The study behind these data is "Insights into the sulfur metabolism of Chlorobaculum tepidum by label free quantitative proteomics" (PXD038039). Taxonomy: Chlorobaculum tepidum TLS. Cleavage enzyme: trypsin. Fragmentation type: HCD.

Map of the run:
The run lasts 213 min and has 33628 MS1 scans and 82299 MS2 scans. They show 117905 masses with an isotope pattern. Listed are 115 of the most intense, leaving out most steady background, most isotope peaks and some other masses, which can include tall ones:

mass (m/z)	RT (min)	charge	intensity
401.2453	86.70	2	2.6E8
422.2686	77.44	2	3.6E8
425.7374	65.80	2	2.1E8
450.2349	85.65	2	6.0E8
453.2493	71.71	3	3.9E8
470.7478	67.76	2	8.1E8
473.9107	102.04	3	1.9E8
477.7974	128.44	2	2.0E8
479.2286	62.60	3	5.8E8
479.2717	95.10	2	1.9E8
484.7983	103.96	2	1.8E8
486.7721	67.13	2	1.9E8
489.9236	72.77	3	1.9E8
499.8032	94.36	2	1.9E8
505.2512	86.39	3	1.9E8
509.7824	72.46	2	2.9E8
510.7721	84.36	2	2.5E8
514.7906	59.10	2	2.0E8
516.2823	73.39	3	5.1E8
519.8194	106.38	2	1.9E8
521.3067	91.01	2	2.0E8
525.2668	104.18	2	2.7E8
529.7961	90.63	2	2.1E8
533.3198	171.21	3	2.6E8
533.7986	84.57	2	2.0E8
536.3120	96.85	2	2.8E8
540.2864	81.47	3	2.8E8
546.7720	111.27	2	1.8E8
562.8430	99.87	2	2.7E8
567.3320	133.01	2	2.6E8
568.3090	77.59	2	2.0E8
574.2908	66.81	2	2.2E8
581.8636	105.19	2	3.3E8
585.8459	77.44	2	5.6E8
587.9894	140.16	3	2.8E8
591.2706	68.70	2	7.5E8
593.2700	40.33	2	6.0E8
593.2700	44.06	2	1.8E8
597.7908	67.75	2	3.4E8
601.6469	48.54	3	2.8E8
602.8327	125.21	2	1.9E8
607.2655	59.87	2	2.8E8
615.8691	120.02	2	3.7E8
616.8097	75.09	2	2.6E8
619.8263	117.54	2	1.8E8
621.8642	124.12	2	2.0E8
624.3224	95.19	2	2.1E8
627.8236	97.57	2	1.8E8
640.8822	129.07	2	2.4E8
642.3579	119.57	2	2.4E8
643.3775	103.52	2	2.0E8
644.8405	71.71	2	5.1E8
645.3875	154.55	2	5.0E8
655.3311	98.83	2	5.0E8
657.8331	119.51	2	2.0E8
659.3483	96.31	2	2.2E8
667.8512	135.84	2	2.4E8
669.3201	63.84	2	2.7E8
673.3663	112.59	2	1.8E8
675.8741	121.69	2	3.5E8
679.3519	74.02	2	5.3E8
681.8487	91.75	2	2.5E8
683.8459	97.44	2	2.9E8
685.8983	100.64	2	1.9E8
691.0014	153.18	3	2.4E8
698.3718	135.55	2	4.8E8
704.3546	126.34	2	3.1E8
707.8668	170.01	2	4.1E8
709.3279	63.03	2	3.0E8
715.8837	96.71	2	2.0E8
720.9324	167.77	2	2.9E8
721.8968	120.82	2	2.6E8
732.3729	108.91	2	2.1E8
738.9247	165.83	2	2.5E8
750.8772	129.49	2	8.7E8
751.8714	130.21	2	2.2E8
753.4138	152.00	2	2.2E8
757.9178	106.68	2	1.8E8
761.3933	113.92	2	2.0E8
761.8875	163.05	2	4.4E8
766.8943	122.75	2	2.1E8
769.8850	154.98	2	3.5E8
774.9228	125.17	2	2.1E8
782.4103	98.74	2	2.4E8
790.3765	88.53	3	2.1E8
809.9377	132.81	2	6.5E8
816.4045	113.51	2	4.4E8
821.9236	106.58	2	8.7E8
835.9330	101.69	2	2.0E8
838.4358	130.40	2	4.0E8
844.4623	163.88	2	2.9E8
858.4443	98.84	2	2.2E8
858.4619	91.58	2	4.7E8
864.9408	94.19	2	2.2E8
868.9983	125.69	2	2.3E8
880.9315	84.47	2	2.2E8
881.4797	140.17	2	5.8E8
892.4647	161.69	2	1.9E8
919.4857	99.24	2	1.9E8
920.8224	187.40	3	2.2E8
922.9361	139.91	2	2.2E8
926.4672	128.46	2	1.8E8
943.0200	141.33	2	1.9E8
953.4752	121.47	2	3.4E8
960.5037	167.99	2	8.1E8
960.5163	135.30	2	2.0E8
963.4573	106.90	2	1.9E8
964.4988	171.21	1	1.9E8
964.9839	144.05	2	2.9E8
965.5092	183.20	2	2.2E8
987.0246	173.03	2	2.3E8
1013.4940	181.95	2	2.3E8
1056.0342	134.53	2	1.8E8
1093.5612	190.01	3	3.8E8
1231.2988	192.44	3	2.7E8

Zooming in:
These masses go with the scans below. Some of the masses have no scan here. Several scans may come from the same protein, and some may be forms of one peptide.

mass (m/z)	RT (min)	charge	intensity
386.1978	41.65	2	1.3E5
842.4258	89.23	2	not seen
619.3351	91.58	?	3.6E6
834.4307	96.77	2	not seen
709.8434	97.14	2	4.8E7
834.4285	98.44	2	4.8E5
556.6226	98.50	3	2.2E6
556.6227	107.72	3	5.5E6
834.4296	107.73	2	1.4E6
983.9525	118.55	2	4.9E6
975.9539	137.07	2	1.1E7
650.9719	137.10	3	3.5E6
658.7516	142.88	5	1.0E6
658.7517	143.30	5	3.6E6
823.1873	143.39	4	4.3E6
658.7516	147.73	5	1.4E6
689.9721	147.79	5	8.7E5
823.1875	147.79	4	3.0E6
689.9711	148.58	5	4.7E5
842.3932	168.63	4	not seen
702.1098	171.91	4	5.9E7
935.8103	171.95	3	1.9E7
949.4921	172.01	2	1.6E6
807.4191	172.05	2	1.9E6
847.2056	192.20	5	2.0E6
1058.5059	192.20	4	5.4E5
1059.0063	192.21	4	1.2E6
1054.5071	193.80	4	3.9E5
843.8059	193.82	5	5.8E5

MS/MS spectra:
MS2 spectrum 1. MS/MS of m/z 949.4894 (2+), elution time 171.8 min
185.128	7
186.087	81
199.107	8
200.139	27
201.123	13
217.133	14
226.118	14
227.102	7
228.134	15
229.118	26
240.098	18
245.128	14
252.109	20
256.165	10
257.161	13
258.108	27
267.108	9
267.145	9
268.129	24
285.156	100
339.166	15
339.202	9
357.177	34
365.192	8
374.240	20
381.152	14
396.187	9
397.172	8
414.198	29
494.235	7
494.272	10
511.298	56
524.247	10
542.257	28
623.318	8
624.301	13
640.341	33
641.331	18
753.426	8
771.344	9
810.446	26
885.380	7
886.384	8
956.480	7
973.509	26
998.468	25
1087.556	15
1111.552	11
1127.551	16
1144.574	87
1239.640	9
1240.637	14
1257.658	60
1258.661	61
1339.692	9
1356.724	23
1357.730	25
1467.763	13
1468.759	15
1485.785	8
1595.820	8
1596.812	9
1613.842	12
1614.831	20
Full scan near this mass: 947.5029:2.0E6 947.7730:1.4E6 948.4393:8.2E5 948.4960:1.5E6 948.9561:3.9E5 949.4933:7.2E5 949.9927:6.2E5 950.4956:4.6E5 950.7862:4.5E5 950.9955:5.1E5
Annotation:
- y3+ +NLK, 374.240
- y4+ +H, 511.298
- y5+ +E, 640.341
- y6+ +I, 753.426
- y7+ +G, 810.446
- y8+ +Y, 973.509
- y9+ +N, 1087.556
- y10+ +G, 1144.574
- y11+ +L, 1257.658
- y12+ +V, 1356.724
- y14+ +EQ, 1613.842
- b2+ +NA, 186.087
- b3+ +V, 285.156
- b4+ +E, 414.198
- b5+ +Q, 542.257
- b6+ +V, 641.331
- y4-NH3+, 494.272
- y8-NH3+, 956.480
- y11-H2O+, 1239.640
- y12-NH3+, 1339.692
- y13-NH3+, 1467.763
- y14-H2O+, 1595.820
- y14-NH3+, 1596.812
- b3-H2O+, 267.145
- b3-NH3+, 268.129
- b4-H2O+, 396.187
- b4-NH3+, 397.172
- b5-H2O+, 524.247
- b6-H2O+, 623.318
- b6-NH3+, 624.301
- b11-H2O+, 1127.551
- b12-H2O+, 1240.637
- a3+, 257.161
- int(QV-CO), 200.139
- int(VE-CO), 201.123
- int(QV), 228.134
- int(VE), 229.118
- int(EQ-H2O), 240.098
- int(HN), 252.109
- int(EQ), 258.108
- int(EH), 267.108
- int(VEQ-H2O), 339.166
- int(VEQ), 357.177
- int(HNL), 365.192
- int(EHN), 381.152
- int(IEHN), 494.235
- y11+ M+1, 1258.661
- y12+ M+1, 1357.730
- y13-NH3+ M+1, 1468.759
- y14+ M+1, 1614.831
Peptide call: NAVEQVLGNYGIEHNLK
Probability: 0.99
From: Iron-sulfur cluster-binding protein, gltD family (CT2247, Q8KAB6)

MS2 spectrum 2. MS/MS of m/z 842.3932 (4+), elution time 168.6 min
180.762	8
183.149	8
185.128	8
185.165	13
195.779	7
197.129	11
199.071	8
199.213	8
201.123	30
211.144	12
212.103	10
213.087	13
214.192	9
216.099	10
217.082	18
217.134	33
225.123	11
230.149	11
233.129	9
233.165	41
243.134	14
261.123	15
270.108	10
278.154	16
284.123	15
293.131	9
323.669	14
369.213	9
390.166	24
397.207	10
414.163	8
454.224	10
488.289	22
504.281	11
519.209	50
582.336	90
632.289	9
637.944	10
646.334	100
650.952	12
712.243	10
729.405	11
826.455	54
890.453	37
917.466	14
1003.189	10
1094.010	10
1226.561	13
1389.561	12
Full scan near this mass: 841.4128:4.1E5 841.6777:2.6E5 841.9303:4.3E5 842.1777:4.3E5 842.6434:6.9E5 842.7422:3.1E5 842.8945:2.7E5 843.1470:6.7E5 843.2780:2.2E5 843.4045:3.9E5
Annotation:
- y6+, 646.334
- y6++, 323.669
- y7++ +F, 397.207
- y8+ +P, 890.453
- y6-CH4SO+, 582.336
- y7-CH4SO+, 729.405
- y8-CH4SO+, 826.455
- a2+, 233.165
Peptide call: FLNGTDPSDDPLKSAWETATDTNPFPAVM[Oxidation]GR
Probability: 0.60
From: Iron-sulfur cluster-binding protein, gltD family (CT2247, Q8KAB6), if the peptide is right

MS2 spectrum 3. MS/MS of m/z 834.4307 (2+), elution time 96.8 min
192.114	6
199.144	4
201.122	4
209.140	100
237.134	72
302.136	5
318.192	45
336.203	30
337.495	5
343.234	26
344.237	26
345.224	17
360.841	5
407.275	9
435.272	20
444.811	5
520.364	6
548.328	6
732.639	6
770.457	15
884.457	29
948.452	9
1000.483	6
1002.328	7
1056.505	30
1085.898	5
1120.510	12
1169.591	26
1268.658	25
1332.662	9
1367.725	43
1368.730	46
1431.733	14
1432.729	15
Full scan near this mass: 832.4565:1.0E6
Annotation:
- y3+ +VAR, 345.224
- y9+, 948.452
- y11+ +GD, 1120.510
- y13+ +VI, 1332.662
- y14+ +V, 1431.733
- b2+ +HV, 237.134
- b3+ +V, 336.203
- b4+ +V, 435.272
- b3-H2O+, 318.192
- a2+, 209.140
- a4+, 407.275
- int(VV), 199.144
- y14+ M+1, 1432.729
Peptide call: HVVVIGDGNVSMDVAR
Probability: 0.60
Other contenders: HVVVIGDGNVAM[Oxidation]DVAR (0.30)
The evidence is split between these peptides.
From: a variant or close relative of Iron-sulfur cluster-binding protein, gltD family (CT2247, Q8KAB6), if the peptide is right

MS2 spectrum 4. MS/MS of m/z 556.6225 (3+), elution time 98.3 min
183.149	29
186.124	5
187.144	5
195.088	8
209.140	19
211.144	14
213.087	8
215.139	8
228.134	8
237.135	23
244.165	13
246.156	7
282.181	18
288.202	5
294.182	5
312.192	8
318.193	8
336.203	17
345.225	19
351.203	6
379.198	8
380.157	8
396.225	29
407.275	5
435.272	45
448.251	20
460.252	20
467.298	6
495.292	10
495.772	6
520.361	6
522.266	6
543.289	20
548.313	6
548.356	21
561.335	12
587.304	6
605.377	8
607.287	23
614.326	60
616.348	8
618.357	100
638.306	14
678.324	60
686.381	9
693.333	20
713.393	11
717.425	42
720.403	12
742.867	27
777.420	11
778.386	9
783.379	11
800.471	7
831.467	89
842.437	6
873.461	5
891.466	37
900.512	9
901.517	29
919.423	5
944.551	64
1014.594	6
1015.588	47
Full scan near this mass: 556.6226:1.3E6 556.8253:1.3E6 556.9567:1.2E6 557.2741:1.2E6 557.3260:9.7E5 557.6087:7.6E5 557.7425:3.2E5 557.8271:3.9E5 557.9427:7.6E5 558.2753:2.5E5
Annotation:
- y2+ +AR, 246.156
- y3+ +V, 345.225
- y4+ +D, 460.252
- y5+ +M[Oxidation], 607.287
- y6+ +A, 678.324
- b2+ +HV, 237.135
- b3+ +V, 336.203
- b4+ +V, 435.272
- b5+ +I, 548.356
- b6+ +G, 605.377
- b7+ +D, 720.403
- b8+ +G, 777.420
- b9+ +N, 891.466
- b10++ +V, 495.772
- y5-CH4SO+, 543.289
- y6-CH4SO+, 614.326
- y7-CH4SO+, 713.393
- b3-H2O+, 318.193
- b9-H2O+, 873.461
- a2+, 209.140
- a4+, 407.275
- a5+, 520.361
Peptide call: HVVVIGDGNVAM[Oxidation]DVAR
Probability: 0.85
Other contenders: HVVVIGDGNVSMDVAR (0.05)
The evidence is split between these peptides.
From: Iron-sulfur cluster-binding protein, gltD family (CT2247, Q8KAB6)

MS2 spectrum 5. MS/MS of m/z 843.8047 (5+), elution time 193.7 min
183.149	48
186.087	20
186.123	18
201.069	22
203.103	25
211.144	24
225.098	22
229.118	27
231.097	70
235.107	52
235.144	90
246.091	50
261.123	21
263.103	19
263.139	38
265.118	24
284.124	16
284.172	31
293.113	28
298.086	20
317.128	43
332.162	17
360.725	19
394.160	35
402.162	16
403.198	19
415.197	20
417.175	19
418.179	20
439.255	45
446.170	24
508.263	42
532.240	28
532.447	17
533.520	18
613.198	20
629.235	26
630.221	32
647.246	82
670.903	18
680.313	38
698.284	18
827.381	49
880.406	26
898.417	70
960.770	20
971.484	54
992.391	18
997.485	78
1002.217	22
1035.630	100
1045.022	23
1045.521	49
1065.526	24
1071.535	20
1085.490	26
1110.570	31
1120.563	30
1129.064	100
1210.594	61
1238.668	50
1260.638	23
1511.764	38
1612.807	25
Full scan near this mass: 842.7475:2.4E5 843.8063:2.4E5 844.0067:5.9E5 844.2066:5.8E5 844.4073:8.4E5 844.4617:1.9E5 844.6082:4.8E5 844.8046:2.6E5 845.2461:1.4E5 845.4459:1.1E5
Annotation:
- y2+ +HK, 284.172
- y4+ +HS, 508.263
- y6+ +GD, 680.313
- y7+ +F, 827.381
- y8+ +A, 898.417
- y9+ +V, 997.485
- y10+ +I, 1110.570
- y11+ +K, 1238.668
- y14+ +GTD, 1511.764
- y15+ +T, 1612.807
- y18++ +SEL, 971.484
- y19++ +F, 1045.022
- y21++ +PA, 1129.064
- y22++ +Y, 1210.594
- b2+ +MN, 246.091
- b3+ +A, 317.128
- b4+ +E, 446.170
- b6+ +SN, 647.246
- b10+, 1085.490
- y8-H2O+, 880.406
- y20-H2O++, 1071.535
- y21-NH3++, 1120.563
- b6-H2O+, 629.235
- b6-NH3+, 630.221
- a4+, 418.179
- int(PI-CO), 183.149
- int(NA), 186.087
- int(TE-CO), 203.103
- int(PI), 211.144
- int(HS), 225.098
- int(LD), 229.118
- int(TE), 231.097
- int(FS), 235.107
- int(YV-CO), 235.144
- int(YP), 261.123
- int(DF), 263.103
- int(YV), 263.139
- int(EY-CO), 265.118
- int(EY), 293.113
- int(YPA), 332.162
- int(TEY), 394.160
- int(NAES), 402.162
- int(PAFS), 403.198
- int(PILD), 439.255
- int(PAFSE), 532.240
- y19++ M+1, 1045.521
Peptide call: MNAESNPILDFATEYVYPAFSELTGTDKIVAFGDHSHK
Probability: 0.99
From: Iron-sulfur cluster-binding protein, gltD family (CT2247, Q8KAB6)

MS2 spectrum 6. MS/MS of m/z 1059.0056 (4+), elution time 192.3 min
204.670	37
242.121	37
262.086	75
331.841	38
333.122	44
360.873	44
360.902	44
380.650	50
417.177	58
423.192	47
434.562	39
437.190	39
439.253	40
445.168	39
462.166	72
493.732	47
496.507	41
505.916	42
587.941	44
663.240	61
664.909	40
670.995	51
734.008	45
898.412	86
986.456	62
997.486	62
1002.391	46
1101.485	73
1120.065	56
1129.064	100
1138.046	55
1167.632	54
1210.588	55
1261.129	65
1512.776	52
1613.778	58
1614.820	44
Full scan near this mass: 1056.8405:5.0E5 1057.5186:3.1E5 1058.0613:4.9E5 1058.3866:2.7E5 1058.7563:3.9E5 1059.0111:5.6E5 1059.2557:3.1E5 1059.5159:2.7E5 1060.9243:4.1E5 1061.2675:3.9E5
Annotation:
- y8+, 898.412
- y9+ +V, 997.486
- y21++, 1129.064
- y22++ +Y, 1210.588
- b2+ +M[Oxidation]N, 262.086
- b3+ +A, 333.122
- b4+ +E, 462.166
- b6+ +SN, 663.240
- b9+ +PIL, 986.456
- b10+ +D, 1101.485
- y21-H2O++, 1120.065
- int(PILD), 439.253
Peptide call: M[Oxidation]NAESNPILDFATEYVYPAFSELTGTDKIVAFGDHSHK via the M+2 peak
Probability: 0.90
From: Iron-sulfur cluster-binding protein, gltD family (CT2247, Q8KAB6)

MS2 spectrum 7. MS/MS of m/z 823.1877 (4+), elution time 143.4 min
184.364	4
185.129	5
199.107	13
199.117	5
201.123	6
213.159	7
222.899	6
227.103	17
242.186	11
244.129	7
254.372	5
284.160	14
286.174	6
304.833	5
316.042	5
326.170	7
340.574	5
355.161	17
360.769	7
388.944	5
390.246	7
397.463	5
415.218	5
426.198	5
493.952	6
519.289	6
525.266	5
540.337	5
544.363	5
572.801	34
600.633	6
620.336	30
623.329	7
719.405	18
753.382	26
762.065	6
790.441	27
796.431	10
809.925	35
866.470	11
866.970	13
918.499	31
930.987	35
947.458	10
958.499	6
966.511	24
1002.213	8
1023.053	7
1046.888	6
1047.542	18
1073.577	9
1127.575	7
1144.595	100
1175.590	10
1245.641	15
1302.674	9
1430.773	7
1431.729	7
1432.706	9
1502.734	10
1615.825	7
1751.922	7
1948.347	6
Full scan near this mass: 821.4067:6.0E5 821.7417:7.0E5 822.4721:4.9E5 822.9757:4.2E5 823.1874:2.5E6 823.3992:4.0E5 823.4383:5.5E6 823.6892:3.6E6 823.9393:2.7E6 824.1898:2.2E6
Annotation:
- y3+ +SKR, 390.246
- y4+ +E, 519.289
- y5+ +T, 620.336
- y6+ +V, 719.405
- y7+ +A, 790.441
- y8+ +Q, 918.499
- y9+ +E, 1047.542
- y10+ +P, 1144.595
- y10++, 572.801
- y11+ +T, 1245.641
- y11++, 623.329
- b14++, 753.382
- b15++ +L, 809.925
- b16++ +L, 866.470
- b17++ +E, 930.987
- b18++ +A, 966.511
- b19++ +L, 1023.053
- b20++ +T, 1073.577
- y10-NH3+, 1127.575
- b3-H2O+, 284.160
- int(AL), 185.129
- int(TP), 199.107
- int(SI), 201.123
- int(PE), 227.103
- int(IK), 242.186
- int(ALT), 286.174
- int(PEV), 326.170
- int(PEQ), 355.161
- int(EALT), 415.218
- int(PEQA), 426.198
- int(PEQAV), 525.266
- b16++ M+1, 866.970
Peptide call: TSIKPEVVVGNHDELLEALTPEQAVTESKR
Probability: 0.90
From: a variant or close relative of Iron-sulfur cluster-binding protein, gltD family (CT2247, Q8KAB6)

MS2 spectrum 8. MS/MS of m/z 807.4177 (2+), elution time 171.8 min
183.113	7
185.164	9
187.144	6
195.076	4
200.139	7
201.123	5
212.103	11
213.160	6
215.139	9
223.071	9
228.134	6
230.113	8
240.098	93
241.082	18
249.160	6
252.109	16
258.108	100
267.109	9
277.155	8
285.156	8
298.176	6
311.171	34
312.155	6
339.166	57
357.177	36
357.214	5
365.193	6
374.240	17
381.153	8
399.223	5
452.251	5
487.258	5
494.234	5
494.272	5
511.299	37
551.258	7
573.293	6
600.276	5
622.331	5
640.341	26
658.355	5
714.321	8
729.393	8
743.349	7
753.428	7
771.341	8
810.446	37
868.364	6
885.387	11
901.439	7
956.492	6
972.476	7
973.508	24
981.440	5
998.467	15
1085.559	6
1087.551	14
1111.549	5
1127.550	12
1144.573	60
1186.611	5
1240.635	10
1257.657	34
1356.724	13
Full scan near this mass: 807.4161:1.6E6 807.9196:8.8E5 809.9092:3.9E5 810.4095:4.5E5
Relative to scan 1, this peptide measures about 284.14 Da lighter. The peaks in common include scan 1's y5+, y6+, y7+, y8+, y9+, y10+, y11+ and y12+. Shifted by that mass: scan 1's b5+ to 258.108 (b2+ here).
Annotation:
- y3+ +NLK, 374.240
- y4+ +H, 511.299
- y5+ +E, 640.341
- y6+ +I, 753.428
- y7+ +G, 810.446
- y8+ +Y, 973.508
- y8++, 487.258
- y9+ +N, 1087.551
- y10+ +G, 1144.573
- y11+ +L, 1257.657
- y12+ +V, 1356.724
- b2+ +EQ, 258.108
- b3+ +V, 357.177
- y3-NH3+, 357.214
- y4-NH3+, 494.272
- y5-H2O+, 622.331
- y10-NH3+, 1127.550
- y11-NH3+, 1240.635
- b2-H2O+, 240.098
- b2-NH3+, 241.082
- b3-H2O+, 339.166
- b4-H2O+, 452.251
- b9-H2O+, 956.492
- a2+, 230.113
- int(VL-CO), 185.164
- int(QV-CO), 200.139
- int(VL), 213.160
- int(QV), 228.134
- int(HN), 252.109
- int(EH), 267.109
- int(LGN), 285.156
- int(HNL), 365.193
- int(EHN), 381.153
- int(IEHN), 494.234
Peptide call: EQVLGNYGIEHNLK
Probability: 0.99
From: Iron-sulfur cluster-binding protein, gltD family (CT2247, Q8KAB6)

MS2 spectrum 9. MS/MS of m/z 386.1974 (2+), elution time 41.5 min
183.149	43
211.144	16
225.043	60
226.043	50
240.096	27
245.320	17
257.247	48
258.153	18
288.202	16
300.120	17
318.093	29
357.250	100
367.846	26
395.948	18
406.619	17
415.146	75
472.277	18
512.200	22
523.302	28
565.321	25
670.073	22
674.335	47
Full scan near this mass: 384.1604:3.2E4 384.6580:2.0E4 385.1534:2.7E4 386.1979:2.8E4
Annotation:
- y3+ +PLK, 357.250
- y4+ +D, 472.277
- y6+ +SD, 674.335
- b3+ +PSD, 300.120
- b4+ +D, 415.146
- b5+ +P, 512.200
- int(SDD), 318.093
Peptide call: PSDDPLK
Probability: 0.95
From: Iron-sulfur cluster-binding protein, gltD family (CT2247, Q8KAB6)

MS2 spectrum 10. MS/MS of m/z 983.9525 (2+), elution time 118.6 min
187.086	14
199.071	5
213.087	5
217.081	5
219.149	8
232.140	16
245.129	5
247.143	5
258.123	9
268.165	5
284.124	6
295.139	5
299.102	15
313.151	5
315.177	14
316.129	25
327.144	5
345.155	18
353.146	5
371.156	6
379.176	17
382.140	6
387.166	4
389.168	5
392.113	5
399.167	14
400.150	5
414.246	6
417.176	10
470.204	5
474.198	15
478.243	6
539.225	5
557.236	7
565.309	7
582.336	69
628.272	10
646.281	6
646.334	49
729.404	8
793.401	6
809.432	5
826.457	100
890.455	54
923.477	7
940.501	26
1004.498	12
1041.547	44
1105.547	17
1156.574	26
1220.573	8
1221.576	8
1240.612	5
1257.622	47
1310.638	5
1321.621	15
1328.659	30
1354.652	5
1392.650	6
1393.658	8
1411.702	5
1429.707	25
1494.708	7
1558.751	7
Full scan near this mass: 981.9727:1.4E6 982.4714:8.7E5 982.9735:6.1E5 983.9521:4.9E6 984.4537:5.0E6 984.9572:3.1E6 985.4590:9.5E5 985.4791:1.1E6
Annotation:
- y2+ +GR, 232.140
- y3+ +M[Oxidation], 379.176
- y4+ +V, 478.243
- y6+ +PA, 646.334
- y7+ +F, 793.401
- y8+ +P, 890.455
- y9+ +N, 1004.498
- y10+ +T, 1105.547
- y11+ +D, 1220.573
- y12+ +T, 1321.621
- y13+ +A, 1392.650
- b3+ +SAW, 345.155
- b4+ +E, 474.198
- b6+ +TA, 646.281
- y3-CH4SO+, 315.177
- y4-CH4SO+, 414.246
- y6-CH4SO+, 582.336
- y7-CH4SO+, 729.404
- y8-CH4SO+, 826.457
- y9-CH4SO+, 940.501
- y10-CH4SO+, 1041.547
- y11-CH4SO+, 1156.574
- y12-CH4SO+, 1257.622
- y13-CH4SO+, 1328.659
- y14-CH4SO+, 1429.707
- y15-CH4SO+, 1558.751
- b3-H2O+, 327.144
- b5-H2O+, 557.236
- b6-H2O+, 628.272
- int(PAV), 268.165
- int(TNP-H2O), 295.139
- int(TNP), 313.151
- int(AWE), 387.166
- int(TATD), 389.168
- int(WET-H2O), 399.167
- int(WET), 417.176
- y11+ M+1, 1221.576
- y13+ M+1, 1393.658
Peptide call: SAWETATDTNPFPAVM[Oxidation]GR
Probability: 0.99
From: Iron-sulfur cluster-binding protein, gltD family (CT2247, Q8KAB6)

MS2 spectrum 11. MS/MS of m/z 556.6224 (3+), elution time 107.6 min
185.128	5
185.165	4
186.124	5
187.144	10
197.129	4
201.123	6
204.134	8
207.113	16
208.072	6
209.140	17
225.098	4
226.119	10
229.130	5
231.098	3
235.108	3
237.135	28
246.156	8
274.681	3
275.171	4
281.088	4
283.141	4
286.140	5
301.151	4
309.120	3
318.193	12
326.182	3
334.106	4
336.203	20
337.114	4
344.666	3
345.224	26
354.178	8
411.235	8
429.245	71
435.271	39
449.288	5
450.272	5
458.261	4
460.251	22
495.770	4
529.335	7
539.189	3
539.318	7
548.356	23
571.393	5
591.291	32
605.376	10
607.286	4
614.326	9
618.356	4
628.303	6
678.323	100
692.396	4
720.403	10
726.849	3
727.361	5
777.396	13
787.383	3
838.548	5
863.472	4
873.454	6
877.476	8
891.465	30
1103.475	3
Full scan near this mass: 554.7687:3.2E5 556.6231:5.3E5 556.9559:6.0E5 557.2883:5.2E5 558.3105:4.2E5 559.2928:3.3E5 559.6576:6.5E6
Annotation:
- y2+ +AR, 246.156
- y3+ +V, 345.224
- y4+ +D, 460.251
- y5+ +M, 591.291
- y6+ +S, 678.323
- y7+ +V, 777.396
- b2+ +HV, 237.135
- b3+ +V, 336.203
- b4+ +V, 435.271
- b5+ +I, 548.356
- b5++, 274.681
- b6+ +G, 605.376
- b7+ +D, 720.403
- b9+ +GN, 891.465
- b10++ +V, 495.770
- y2-NH3+, 229.130
- y11-NH3+, 1103.475
- b3-H2O+, 318.193
- b9-H2O+, 873.454
- a2+, 209.140
- a9+, 863.472
- int(NVS-H2O), 283.141
- int(IGD), 286.140
- int(NVS), 301.151
- int(SMD), 334.106
Peptide call: HVVVIGDGNVSMDVAR
Probability: 0.95
Other contenders: HVVVIGDGNVAM[Oxidation]DVAR (0.05)
The evidence is split between these peptides.
From: a variant or close relative of Iron-sulfur cluster-binding protein, gltD family (CT2247, Q8KAB6)

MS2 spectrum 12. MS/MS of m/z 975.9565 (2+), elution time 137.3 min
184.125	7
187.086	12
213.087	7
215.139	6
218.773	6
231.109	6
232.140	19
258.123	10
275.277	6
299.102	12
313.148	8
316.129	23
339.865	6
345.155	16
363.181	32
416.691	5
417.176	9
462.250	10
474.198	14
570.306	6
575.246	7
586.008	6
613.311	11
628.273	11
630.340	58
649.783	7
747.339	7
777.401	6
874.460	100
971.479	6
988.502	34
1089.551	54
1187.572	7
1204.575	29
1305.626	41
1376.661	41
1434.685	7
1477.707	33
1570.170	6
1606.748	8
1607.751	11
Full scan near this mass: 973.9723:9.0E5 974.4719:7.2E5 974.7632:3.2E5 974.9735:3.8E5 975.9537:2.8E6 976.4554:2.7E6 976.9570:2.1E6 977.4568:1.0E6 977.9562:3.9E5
Relative to scan 10, the neutral mass is about 15.99 Da lighter. Shared peaks include that scan's b3+, b4+ and y2+. Shifted by that mass: that scan's y3+ to 363.181, y4+ to 462.250, y6+ to 630.340, y7+ to 777.401, y8+ to 874.460.
Annotation:
- y2+ +GR, 232.140
- y3+ +M, 363.181
- y4+ +V, 462.250
- y6+ +PA, 630.340
- y7+ +F, 777.401
- y8+ +P, 874.460
- y9+ +N, 988.502
- y10+ +T, 1089.551
- y11+ +D, 1204.575
- y12+ +T, 1305.626
- y13+ +A, 1376.661
- y14+ +T, 1477.707
- y15+ +E, 1606.748
- b3+ +SAW, 345.155
- b4+ +E, 474.198
- b5+ +T, 575.246
- y6-NH3+, 613.311
- y9-NH3+, 971.479
- b6-H2O+, 628.273
- int(AW), 258.123
- int(TNP), 313.148
- int(WE), 316.129
- int(WET), 417.176
- y15+ M+1, 1607.751
Peptide call: SAWETATDTNPFPAVMGR
Probability: 0.99
From: Iron-sulfur cluster-binding protein, gltD family (CT2247, Q8KAB6)

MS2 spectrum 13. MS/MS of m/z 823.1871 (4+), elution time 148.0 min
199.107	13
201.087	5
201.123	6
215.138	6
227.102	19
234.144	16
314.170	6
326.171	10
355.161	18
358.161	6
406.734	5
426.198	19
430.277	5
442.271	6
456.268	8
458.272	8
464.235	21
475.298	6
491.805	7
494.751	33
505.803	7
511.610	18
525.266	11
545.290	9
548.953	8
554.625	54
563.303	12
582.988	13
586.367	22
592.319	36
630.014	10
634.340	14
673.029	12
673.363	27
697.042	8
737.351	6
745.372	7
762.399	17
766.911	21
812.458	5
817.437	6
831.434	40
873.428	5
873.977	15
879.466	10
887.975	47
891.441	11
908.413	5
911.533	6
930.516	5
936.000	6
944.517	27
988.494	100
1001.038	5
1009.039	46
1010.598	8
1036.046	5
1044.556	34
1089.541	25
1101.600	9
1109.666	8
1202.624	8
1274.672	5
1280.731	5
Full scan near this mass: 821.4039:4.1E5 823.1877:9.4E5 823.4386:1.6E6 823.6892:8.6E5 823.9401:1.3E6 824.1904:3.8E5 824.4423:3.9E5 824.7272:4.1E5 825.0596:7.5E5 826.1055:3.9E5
Annotation:
- y2+ +SK, 234.144
- y4+ +TE, 464.235
- y5+ +V, 563.303
- y6+ +A, 634.340
- y7+ +Q, 762.399
- y8+ +E, 891.441
- y9+ +P, 988.494
- y9++, 494.751
- y10+ +T, 1089.541
- y11+ +L, 1202.624
- y16++, 879.466
- b4+, 458.272
- b5+ +K, 586.367
- b7+ +PE, 812.458
- b7++, 406.734
- b8+ +V, 911.533
- b8++, 456.268
- b9+ +V, 1010.598
- b9++, 505.803
- b10+ +V, 1109.666
- b12+ +GN, 1280.731
- b14++ +HD, 766.911
- b14+++, 511.610
- b15++ +E, 831.434
- b15+++, 554.625
- b16++ +L, 887.975
- b16+++, 592.319
- b17++ +L, 944.517
- b17+++, 630.014
- b18++ +E, 1009.039
- b18+++, 673.029
- b19++ +A, 1044.556
- y5-H2O+, 545.290
- y7-NH3+, 745.372
- y8-H2O+, 873.428
- b17-NH3++, 936.000
- b19-NH3++, 1036.046
- a4+, 430.277
- int(TP), 199.107
- int(EA), 201.087
- int(SI), 201.123
- int(LT), 215.138
- int(PE), 227.102
- int(LEA), 314.170
- int(PEV), 326.171
- int(PEQ), 355.161
- int(DEL), 358.161
- int(PEQA), 426.198
- int(PEQAV), 525.266
- b18+++ M+1, 673.363
Peptide call: RTSIKPEVVVGNHDELLEALTPEQAVTESK
Probability: 0.99
From: a variant or close relative of Iron-sulfur cluster-binding protein, gltD family (CT2247, Q8KAB6)

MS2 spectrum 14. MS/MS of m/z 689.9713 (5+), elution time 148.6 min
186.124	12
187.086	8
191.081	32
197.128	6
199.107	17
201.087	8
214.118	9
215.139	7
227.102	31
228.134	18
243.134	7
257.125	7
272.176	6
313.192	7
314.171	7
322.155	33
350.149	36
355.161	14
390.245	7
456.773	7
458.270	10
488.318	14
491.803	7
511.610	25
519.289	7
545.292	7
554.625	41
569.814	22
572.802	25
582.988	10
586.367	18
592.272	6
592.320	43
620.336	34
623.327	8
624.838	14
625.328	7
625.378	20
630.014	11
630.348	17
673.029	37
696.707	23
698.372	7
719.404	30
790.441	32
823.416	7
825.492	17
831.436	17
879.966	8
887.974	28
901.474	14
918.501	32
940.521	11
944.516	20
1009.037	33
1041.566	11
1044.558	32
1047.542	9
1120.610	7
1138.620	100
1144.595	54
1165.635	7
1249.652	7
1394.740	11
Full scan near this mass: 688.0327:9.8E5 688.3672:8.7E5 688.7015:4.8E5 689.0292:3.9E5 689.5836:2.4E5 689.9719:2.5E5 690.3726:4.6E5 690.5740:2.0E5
Against scan 7, this peptide measures about 156.10 Da heavier. Recurring here: scan 7's y5+, y6+, y7+, y8+, y9+, y10+, y10++ and y11++. Shifted by that mass, divided by the ion's charge: scan 7's b14++ to 831.436 (b15++ here), b15++ to 887.974 (b16++ here), b16++ to 944.516 (b17++ here), b17++ to 1009.037 (b18++ here), b18++ to 1044.558 (b19++ here).
Annotation:
- y3+ +SKR, 390.245
- y4+ +E, 519.289
- y5+ +T, 620.336
- y6+ +V, 719.404
- y7+ +A, 790.441
- y8+ +Q, 918.501
- y9+ +E, 1047.542
- y10+ +P, 1144.595
- y10++, 572.802
- y11++ +T, 623.327
- b4+, 458.270
- b5+ +K, 586.367
- b14+++, 511.610
- b15++ +E, 831.436
- b15+++, 554.625
- b16++ +L, 887.974
- b16+++, 592.320
- b17++ +L, 944.516
- b17+++, 630.014
- b18++ +E, 1009.037
- b18+++, 673.029
- b19++ +A, 1044.558
- b19+++, 696.707
- y8-NH3+, 901.474
- int(LT-H2O), 197.128
- int(TP), 199.107
- int(EA), 201.087
- int(LT), 215.139
- int(PE), 227.102
- int(EL), 243.134
- int(LEA), 314.171
- int(PEQ), 355.161
- b17+++ M+1, 630.348
Peptide call: RTSIKPEVVVGNHDELLEALTPEQAVTESKR
Probability: 0.99
From: a variant or close relative of Iron-sulfur cluster-binding protein, gltD family (CT2247, Q8KAB6)

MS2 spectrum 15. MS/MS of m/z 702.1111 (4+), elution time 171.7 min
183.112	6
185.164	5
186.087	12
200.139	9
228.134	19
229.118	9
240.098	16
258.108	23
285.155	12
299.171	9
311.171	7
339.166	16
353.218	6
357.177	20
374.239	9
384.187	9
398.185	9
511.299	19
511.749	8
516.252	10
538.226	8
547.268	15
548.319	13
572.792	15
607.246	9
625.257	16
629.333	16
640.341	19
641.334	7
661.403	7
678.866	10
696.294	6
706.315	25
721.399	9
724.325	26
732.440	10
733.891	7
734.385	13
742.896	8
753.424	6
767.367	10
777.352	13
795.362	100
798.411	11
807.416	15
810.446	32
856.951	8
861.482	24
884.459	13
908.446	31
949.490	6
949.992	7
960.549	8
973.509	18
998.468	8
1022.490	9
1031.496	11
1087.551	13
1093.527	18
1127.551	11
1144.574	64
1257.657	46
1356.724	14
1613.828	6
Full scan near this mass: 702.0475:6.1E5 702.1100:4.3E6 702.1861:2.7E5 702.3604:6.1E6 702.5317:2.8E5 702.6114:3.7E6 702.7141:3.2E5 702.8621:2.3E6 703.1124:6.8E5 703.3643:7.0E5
Compared with scan 1, this peptide measures about 907.45 Da heavier. Shared peaks include that scan's y6+, y7+, y8+, y9+, y10+, y11+, y12+ and y14+. Shifted by that mass: that scan's b2+ to 1093.527 (b11+ here).
Annotation:
- y3+ +NLK, 374.239
- y4+ +H, 511.299
- y5+ +E, 640.341
- y6+ +I, 753.424
- y7+ +G, 810.446
- y8+ +Y, 973.509
- y9+ +N, 1087.551
- y10+ +G, 1144.574
- y10++, 572.792
- y11+ +L, 1257.657
- y11++, 629.333
- y12+ +V, 1356.724
- y12++, 678.866
- y13++ +Q, 742.896
- y14+ +E, 1613.828
- y14++, 807.416
- y15++ +V, 856.951
- y17++ +NA, 949.490
- b5+, 538.226
- b6+ +S, 625.257
- b7+ +V, 724.325
- b8+ +A, 795.362
- b8++, 398.185
- b9+ +I, 908.446
- b10+ +N, 1022.490
- b10++, 511.749
- b11+ +A, 1093.527
- b11++, 547.268
- y10-NH3+, 1127.551
- y13-H2O++, 733.891
- y13-NH3++, 734.385
- y14-H2O++, 798.411
- b6-H2O+, 607.246
- b7-H2O+, 706.315
- b8-H2O+, 777.352
- a8+, 767.367
- int(NA), 186.087
- int(IN-CO), 200.139
- int(IN), 228.134
- int(VE), 229.118
- int(EQ-H2O), 240.098
- int(EQ), 258.108
- int(NAV), 285.155
- int(AIN), 299.171
- int(VEQ-H2O), 339.166
- int(VEQ), 357.177
- y17++ M+1, 949.992
Peptide call: GVHDESVAINAVEQVLGNYGIEHNLK
Probability: 0.99
From: Iron-sulfur cluster-binding protein, gltD family (CT2247, Q8KAB6)

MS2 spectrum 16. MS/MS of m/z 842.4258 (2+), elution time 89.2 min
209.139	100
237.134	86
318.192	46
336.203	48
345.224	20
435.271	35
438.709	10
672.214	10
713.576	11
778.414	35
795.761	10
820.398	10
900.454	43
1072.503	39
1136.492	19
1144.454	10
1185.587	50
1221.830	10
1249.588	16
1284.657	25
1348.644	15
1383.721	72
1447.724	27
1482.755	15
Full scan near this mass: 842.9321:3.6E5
Relative to scan 11, the neutral mass is about 15.99 Da heavier. The peaks in common include scan 11's b2+, b3+, b4+ and y3+.
Annotation:
- y3+ +VAR, 345.224
- y11+, 1136.492
- y12+ +I, 1249.588
- y13+ +V, 1348.644
- y14+ +V, 1447.724
- b2+ +HV, 237.134
- b3+ +V, 336.203
- b4+ +V, 435.271
- y9-CH4SO+, 900.454
- y11-CH4SO+, 1072.503
- y12-CH4SO+, 1185.587
- y13-CH4SO+, 1284.657
- y14-CH4SO+, 1383.721
- b3-H2O+, 318.192
- a2+, 209.139
Peptide call: HVVVIGDGNVSM[Oxidation]DVAR
Probability: 0.90
From: a variant or close relative of Iron-sulfur cluster-binding protein, gltD family (CT2247, Q8KAB6)

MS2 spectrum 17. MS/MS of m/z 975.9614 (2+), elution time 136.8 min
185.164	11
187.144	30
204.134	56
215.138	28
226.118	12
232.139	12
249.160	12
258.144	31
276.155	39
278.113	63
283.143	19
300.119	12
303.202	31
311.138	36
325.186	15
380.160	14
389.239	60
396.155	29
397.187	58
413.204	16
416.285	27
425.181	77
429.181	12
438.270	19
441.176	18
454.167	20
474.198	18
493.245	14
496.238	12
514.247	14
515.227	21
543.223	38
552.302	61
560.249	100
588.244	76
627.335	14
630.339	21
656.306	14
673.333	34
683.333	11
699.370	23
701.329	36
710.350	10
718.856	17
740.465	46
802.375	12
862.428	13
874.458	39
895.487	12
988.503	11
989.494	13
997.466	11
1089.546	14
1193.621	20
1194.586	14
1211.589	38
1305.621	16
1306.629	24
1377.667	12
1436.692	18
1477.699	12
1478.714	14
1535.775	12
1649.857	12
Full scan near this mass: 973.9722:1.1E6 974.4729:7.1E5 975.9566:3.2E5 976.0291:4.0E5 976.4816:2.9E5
Same precursor as scan 12. Shared peaks include that scan's b4+, y2+, y6+, y8+, y9+, y10+, y12+ and y14+.
Annotation:
- y2+ +GR, 232.139
- y6+, 630.339
- y8+ +PF, 874.458
- y9+ +N, 988.503
- y10+ +T, 1089.546
- y12+ +TD, 1305.621
- y14+ +TA, 1477.699
- b4+, 474.198
- y12+ M+1, 1306.629
- y14+ M+1, 1478.714
Peptide call: SAWETATDTNPFPAVMGR
Probability: 0.90
From: Iron-sulfur cluster-binding protein, gltD family (CT2247, Q8KAB6)

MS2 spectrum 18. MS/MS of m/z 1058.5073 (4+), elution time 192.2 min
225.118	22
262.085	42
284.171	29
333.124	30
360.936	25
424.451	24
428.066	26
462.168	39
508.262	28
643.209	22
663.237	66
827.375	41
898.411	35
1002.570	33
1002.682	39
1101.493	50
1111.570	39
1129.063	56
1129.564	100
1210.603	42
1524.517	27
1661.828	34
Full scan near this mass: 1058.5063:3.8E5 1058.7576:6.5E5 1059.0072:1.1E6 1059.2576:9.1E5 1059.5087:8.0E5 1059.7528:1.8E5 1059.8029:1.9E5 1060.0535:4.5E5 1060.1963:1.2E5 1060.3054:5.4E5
Compared with scan 5, the neutral mass is about 16.01 Da heavier. Recurring here: that scan's y2+, y4+, y7+, y8+, y21++ and y22++. Shifted by that mass: scan 5's b10+ to 1101.493.
Annotation:
- y2+ +HK, 284.171
- y4+ +HS, 508.262
- y7+ +FGD, 827.375
- y8+ +A, 898.411
- y21++, 1129.063
- y22++ +Y, 1210.603
- b2+ +M[Oxidation]N, 262.085
- b3+ +A, 333.124
- b4+ +E, 462.168
- b6+ +SN, 663.237
- b10+, 1101.493
- y21++ M+1, 1129.564
Peptide call: M[Oxidation]NAESNPILDFATEYVYPAFSELTGTDKIVAFGDHSHK
Probability: 0.90
From: Iron-sulfur cluster-binding protein, gltD family (CT2247, Q8KAB6)

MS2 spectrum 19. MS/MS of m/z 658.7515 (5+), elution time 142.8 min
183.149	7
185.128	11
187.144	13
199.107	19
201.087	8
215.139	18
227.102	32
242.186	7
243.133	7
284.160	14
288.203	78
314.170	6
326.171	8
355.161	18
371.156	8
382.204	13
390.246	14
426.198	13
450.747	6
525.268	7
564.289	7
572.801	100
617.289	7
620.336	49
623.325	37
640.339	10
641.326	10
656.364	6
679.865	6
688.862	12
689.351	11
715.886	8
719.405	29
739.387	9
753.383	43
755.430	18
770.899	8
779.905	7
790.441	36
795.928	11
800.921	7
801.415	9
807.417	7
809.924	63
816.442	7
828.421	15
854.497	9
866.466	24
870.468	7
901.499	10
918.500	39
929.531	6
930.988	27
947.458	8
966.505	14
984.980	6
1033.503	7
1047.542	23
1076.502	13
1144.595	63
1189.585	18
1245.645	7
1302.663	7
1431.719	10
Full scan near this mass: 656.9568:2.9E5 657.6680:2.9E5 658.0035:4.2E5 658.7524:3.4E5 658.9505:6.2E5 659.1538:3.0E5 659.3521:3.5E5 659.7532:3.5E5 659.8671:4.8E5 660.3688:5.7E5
The same neutral mass as scan 7, at another charge. Recurring here: scan 7's y6+, y7+, y8+, y9+, y10+, y10++, y11+ and y11++.
Annotation:
- y3+ +SKR, 390.246
- y5+ +TE, 620.336
- y6+ +V, 719.405
- y7+ +A, 790.441
- y8+ +Q, 918.500
- y9+ +E, 1047.542
- y10+ +P, 1144.595
- y10++, 572.801
- y10+++, 382.204
- y11+ +T, 1245.645
- y11++, 623.325
- y12++ +L, 679.865
- y14++ +EA, 779.905
- b6+, 656.364
- b7+ +V, 755.430
- b8+ +V, 854.497
- b13++, 688.862
- b14++ +E, 753.383
- b15++ +L, 809.924
- b16++ +L, 866.466
- b17++ +E, 930.988
- b18++ +A, 966.505
- y8-H2O++, 450.747
- y10-NH3++, 564.289
- y14-H2O++, 770.899
- b3-H2O+, 284.160
- b15-H2O++, 800.921
- b15-NH3++, 801.415
- int(AL), 185.128
- int(LT-CO), 187.144
- int(TP), 199.107
- int(EA), 201.087
- int(LT), 215.139
- int(PE), 227.102
- int(IK), 242.186
- int(EL), 243.133
- int(LEA), 314.170
- int(PEV), 326.171
- int(PEQ), 355.161
- int(PEQA), 426.198
- int(PEQAV), 525.268
Peptide call: TSIKPEVVVGNHDELLEALTPEQAVTESKR
Probability: 0.99
From: a variant or close relative of Iron-sulfur cluster-binding protein, gltD family (CT2247, Q8KAB6)

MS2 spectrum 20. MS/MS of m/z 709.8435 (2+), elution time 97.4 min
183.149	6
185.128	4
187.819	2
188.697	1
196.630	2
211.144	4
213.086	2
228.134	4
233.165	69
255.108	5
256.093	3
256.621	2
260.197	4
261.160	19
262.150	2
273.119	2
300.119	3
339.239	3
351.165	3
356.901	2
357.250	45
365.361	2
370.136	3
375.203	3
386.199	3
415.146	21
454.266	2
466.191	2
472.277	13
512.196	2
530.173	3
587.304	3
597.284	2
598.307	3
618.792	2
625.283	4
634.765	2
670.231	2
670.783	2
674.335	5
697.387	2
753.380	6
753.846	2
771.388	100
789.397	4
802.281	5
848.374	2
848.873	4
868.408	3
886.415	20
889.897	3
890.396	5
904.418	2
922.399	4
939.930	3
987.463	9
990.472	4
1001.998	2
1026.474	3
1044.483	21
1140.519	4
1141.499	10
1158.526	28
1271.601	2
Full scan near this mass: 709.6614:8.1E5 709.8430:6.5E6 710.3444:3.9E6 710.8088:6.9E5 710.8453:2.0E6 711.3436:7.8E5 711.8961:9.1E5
Compared with scan 9, this peptide measures about 647.29 Da heavier. Recurring here: scan 9's y3+, y4+ and y6+.
Annotation:
- y2+ +LK, 260.197
- y3+ +P, 357.250
- y4+ +D, 472.277
- y5+ +D, 587.304
- y6+ +S, 674.335
- y7+ +P, 771.388
- y7++, 386.199
- y8+ +D, 886.415
- y9+ +T, 987.463
- y10+ +G, 1044.483
- y11+ +N, 1158.526
- y12+ +L, 1271.601
- b2+ +FL, 261.160
- b3+ +N, 375.203
- y3-H2O+, 339.239
- y4-H2O+, 454.266
- y7-H2O+, 753.380
- y8-H2O+, 868.408
- y10-H2O+, 1026.474
- y11-H2O+, 1140.519
- a2+, 233.165
- int(PL-CO), 183.149
- int(PL), 211.144
- int(DP), 213.086
- int(LN), 228.134
- int(NGT-H2O), 255.108
- int(NGT), 273.119
- int(DPS), 300.119
- int(DPSD), 415.146
- int(PSDDP), 512.196
- int(PSDDPL), 625.283
Peptide call: FLNGTDPSDDPLK
Probability: 0.99
From: Iron-sulfur cluster-binding protein, gltD family (CT2247, Q8KAB6)

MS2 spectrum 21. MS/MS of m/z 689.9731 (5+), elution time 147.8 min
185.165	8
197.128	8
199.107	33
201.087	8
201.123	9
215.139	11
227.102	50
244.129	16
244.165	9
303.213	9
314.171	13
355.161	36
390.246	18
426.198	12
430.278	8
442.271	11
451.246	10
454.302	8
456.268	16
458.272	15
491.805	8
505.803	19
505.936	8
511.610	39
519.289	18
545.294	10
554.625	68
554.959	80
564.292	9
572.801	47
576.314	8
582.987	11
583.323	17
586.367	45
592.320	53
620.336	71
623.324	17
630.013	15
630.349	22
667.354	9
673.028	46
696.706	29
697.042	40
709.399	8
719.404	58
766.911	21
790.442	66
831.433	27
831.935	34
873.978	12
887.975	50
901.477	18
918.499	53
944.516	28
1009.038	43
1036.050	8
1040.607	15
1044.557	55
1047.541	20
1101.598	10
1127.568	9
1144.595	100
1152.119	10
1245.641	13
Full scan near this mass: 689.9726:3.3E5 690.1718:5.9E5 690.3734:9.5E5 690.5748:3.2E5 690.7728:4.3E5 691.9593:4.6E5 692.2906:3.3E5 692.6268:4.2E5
The same precursor as scan 14. Recurring here: scan 14's y5+, y6+, y7+, y8+, y9+, y10+, y10++ and y11++.
Annotation:
- y2+ +KR, 303.213
- y3+ +S, 390.246
- y4+ +E, 519.289
- y5+ +T, 620.336
- y6+ +V, 719.404
- y7+ +A, 790.442
- y8+ +Q, 918.499
- y9+ +E, 1047.541
- y10+ +P, 1144.595
- y10++, 572.801
- y11+ +T, 1245.641
- y11++, 623.324
- b4+, 458.272
- b5+ +K, 586.367
- b8++ +PEV, 456.268
- b9++ +V, 505.803
- b13++, 709.399
- b14++ +D, 766.911
- b14+++, 511.610
- b15++ +E, 831.433
- b15+++, 554.625
- b16++ +L, 887.975
- b16+++, 592.320
- b17++ +L, 944.516
- b17+++, 630.013
- b18++ +E, 1009.038
- b18+++, 673.028
- b19++ +A, 1044.557
- b19+++, 696.706
- y8-NH3+, 901.477
- y10-NH3+, 1127.568
- y10-NH3++, 564.292
- b19-NH3++, 1036.050
- a4+, 430.278
- int(LT-H2O), 197.128
- int(TP), 199.107
- int(EA), 201.087
- int(SI), 201.123
- int(LT), 215.139
- int(PE), 227.102
- int(LEA), 314.171
- int(PEQ), 355.161
- int(PEQA), 426.198
- b15+++ M+1, 554.959
- b17+++ M+1, 630.349
- b19+++ M+1, 697.042
- b15++ M+1, 831.935
Peptide call: RTSIKPEVVVGNHDELLEALTPEQAVTESKR
Probability: 0.99
From: a variant or close relative of Iron-sulfur cluster-binding protein, gltD family (CT2247, Q8KAB6)

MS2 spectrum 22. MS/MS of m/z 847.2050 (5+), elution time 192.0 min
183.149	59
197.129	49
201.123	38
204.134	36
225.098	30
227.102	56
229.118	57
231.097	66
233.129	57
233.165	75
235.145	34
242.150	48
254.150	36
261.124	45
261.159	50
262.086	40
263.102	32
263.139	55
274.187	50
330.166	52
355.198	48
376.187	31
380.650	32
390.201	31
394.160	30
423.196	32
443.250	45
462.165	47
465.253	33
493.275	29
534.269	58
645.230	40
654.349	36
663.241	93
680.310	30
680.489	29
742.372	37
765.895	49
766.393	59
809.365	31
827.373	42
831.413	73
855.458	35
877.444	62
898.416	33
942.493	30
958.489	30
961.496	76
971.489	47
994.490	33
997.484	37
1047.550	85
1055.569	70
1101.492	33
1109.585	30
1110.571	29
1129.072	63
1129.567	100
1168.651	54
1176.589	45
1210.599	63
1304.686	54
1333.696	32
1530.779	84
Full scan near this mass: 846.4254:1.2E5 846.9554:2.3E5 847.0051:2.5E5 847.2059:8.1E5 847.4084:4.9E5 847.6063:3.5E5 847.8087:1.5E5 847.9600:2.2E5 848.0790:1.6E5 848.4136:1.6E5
Annotation:
- y6+, 680.310
- y7+ +F, 827.373
- y8+ +A, 898.416
- y9+ +V, 997.484
- y10+ +I, 1110.571
- y18++, 971.489
- y21++ +PAF, 1129.072
- y22++ +Y, 1210.599
- b2+ +M[Oxidation]N, 262.086
- b4+ +AE, 462.165
- b6+ +SN, 663.241
- b10+, 1101.492
- y7-H2O+, 809.365
- b6-H2O+, 645.230
- int(SEL), 330.166
- int(LDF), 376.187
- int(TEY), 394.160
- y21++ M+1, 1129.567
Peptide call: M[Oxidation]NAESNPILDFATEYVYPAFSELTGTDKIVAFGDHSHK via the M+1 peak
Probability: 0.90
From: Iron-sulfur cluster-binding protein, gltD family (CT2247, Q8KAB6)

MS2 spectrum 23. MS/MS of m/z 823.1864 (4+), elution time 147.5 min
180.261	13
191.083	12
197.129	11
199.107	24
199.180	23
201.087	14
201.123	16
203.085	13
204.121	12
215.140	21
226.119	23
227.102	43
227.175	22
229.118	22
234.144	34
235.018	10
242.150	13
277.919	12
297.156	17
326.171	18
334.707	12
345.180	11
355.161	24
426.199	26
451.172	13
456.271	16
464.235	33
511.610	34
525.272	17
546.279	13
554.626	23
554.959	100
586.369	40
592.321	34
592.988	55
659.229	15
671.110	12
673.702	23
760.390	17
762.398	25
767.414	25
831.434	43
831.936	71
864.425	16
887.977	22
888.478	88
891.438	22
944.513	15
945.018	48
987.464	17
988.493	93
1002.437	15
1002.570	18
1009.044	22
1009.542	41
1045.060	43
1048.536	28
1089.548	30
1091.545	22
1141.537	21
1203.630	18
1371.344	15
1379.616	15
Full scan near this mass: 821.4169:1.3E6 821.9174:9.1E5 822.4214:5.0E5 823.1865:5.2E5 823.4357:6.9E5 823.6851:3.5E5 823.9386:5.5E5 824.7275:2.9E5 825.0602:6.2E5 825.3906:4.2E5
The same precursor as scan 13. Recurring here: that scan's b17++, b18++, y2+, y4+, y7+, y8+, y9+ and y10+.
Annotation:
- y2+ +SK, 234.144
- y4+ +TE, 464.235
- y7+ +QAV, 762.398
- y8+ +E, 891.438
- y9+ +P, 988.493
- y10+ +T, 1089.548
- b5+, 586.369
- b8++ +PEV, 456.271
- b14+++, 511.610
- b15++ +E, 831.434
- b15+++, 554.626
- b16++ +L, 887.977
- b16+++, 592.321
- b17++ +L, 944.513
- b18++ +E, 1009.044
- b29+++, 1048.536
- y3-H2O+, 345.180
- y5-NH3+, 546.279
- int(PEV), 326.171
- int(PEQ), 355.161
- int(PEQA), 426.199
- b15++ M+1, 831.936
- b18++ M+1, 1009.542
Peptide call: RTSIKPEVVVGNHDELLEALTPEQAVTESK
Probability: 0.90
From: a variant or close relative of Iron-sulfur cluster-binding protein, gltD family (CT2247, Q8KAB6)

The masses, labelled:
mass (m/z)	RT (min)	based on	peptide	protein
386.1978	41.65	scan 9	PSDDPLK	Iron-sulfur cluster-binding protein, gltD family (Q8KAB6)
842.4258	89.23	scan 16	HVVVIGDGNVSM[Oxidation]DVAR	a variant or close relative of Iron-sulfur cluster-binding protein, gltD family (Q8KAB6)
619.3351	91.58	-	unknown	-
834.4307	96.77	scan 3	HVVVIGDGNVSMDVAR (uncertain)	a variant or close relative of Iron-sulfur cluster-binding protein, gltD family (Q8KAB6), if the peptide is right
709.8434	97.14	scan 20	FLNGTDPSDDPLK	Iron-sulfur cluster-binding protein, gltD family (Q8KAB6)
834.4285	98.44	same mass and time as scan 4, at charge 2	HVVVIGDGNVAM[Oxidation]DVAR	Iron-sulfur cluster-binding protein, gltD family (Q8KAB6)
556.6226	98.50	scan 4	HVVVIGDGNVAM[Oxidation]DVAR	Iron-sulfur cluster-binding protein, gltD family (Q8KAB6)
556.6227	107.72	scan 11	HVVVIGDGNVSMDVAR	a variant or close relative of Iron-sulfur cluster-binding protein, gltD family (Q8KAB6)
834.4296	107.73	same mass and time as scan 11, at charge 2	HVVVIGDGNVSMDVAR	a variant or close relative of Iron-sulfur cluster-binding protein, gltD family (Q8KAB6)
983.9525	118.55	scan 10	SAWETATDTNPFPAVM[Oxidation]GR	Iron-sulfur cluster-binding protein, gltD family (Q8KAB6)
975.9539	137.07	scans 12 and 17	SAWETATDTNPFPAVMGR	Iron-sulfur cluster-binding protein, gltD family (Q8KAB6)
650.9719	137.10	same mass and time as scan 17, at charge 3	SAWETATDTNPFPAVMGR	Iron-sulfur cluster-binding protein, gltD family (Q8KAB6)
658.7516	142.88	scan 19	TSIKPEVVVGNHDELLEALTPEQAVTESKR	a variant or close relative of Iron-sulfur cluster-binding protein, gltD family (Q8KAB6)
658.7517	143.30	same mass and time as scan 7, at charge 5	TSIKPEVVVGNHDELLEALTPEQAVTESKR	a variant or close relative of Iron-sulfur cluster-binding protein, gltD family (Q8KAB6)
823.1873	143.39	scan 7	TSIKPEVVVGNHDELLEALTPEQAVTESKR	a variant or close relative of Iron-sulfur cluster-binding protein, gltD family (Q8KAB6)
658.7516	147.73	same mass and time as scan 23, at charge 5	RTSIKPEVVVGNHDELLEALTPEQAVTESK	a variant or close relative of Iron-sulfur cluster-binding protein, gltD family (Q8KAB6)
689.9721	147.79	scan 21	RTSIKPEVVVGNHDELLEALTPEQAVTESKR	a variant or close relative of Iron-sulfur cluster-binding protein, gltD family (Q8KAB6)
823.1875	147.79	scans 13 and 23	RTSIKPEVVVGNHDELLEALTPEQAVTESK	a variant or close relative of Iron-sulfur cluster-binding protein, gltD family (Q8KAB6)
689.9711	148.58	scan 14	RTSIKPEVVVGNHDELLEALTPEQAVTESKR	a variant or close relative of Iron-sulfur cluster-binding protein, gltD family (Q8KAB6)
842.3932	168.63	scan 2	FLNGTDPSDDPLKSAWETATDTNPFPAVM[Oxidation]GR (uncertain)	Iron-sulfur cluster-binding protein, gltD family (Q8KAB6), if the peptide is right
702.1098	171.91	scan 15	GVHDESVAINAVEQVLGNYGIEHNLK	Iron-sulfur cluster-binding protein, gltD family (Q8KAB6)
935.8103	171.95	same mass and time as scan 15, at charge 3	GVHDESVAINAVEQVLGNYGIEHNLK	Iron-sulfur cluster-binding protein, gltD family (Q8KAB6)
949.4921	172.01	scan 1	NAVEQVLGNYGIEHNLK	Iron-sulfur cluster-binding protein, gltD family (Q8KAB6)
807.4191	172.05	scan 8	EQVLGNYGIEHNLK	Iron-sulfur cluster-binding protein, gltD family (Q8KAB6)
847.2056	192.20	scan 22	M[Oxidation]NAESNPILDFATEYVYPAFSELTGTDKIVAFGDHSHK via the M+1 peak	Iron-sulfur cluster-binding protein, gltD family (Q8KAB6)
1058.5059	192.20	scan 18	M[Oxidation]NAESNPILDFATEYVYPAFSELTGTDKIVAFGDHSHK	Iron-sulfur cluster-binding protein, gltD family (Q8KAB6)
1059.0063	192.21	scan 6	M[Oxidation]NAESNPILDFATEYVYPAFSELTGTDKIVAFGDHSHK via the M+2 peak	Iron-sulfur cluster-binding protein, gltD family (Q8KAB6)
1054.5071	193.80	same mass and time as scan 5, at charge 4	MNAESNPILDFATEYVYPAFSELTGTDKIVAFGDHSHK	Iron-sulfur cluster-binding protein, gltD family (Q8KAB6)
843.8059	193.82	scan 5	MNAESNPILDFATEYVYPAFSELTGTDKIVAFGDHSHK	Iron-sulfur cluster-binding protein, gltD family (Q8KAB6)

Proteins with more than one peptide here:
- Scans 1, 4, 5, 6, 7, 8, 9, 10, 11, 12, 13, 14, 15, 16, 17, 18, 19, 20, 21, 22 and 23: 12 peptides of Iron-sulfur cluster-binding protein, gltD family (CT2247, Q8KAB6) or of its close relatives. Scans 2 and 3 may belong here too.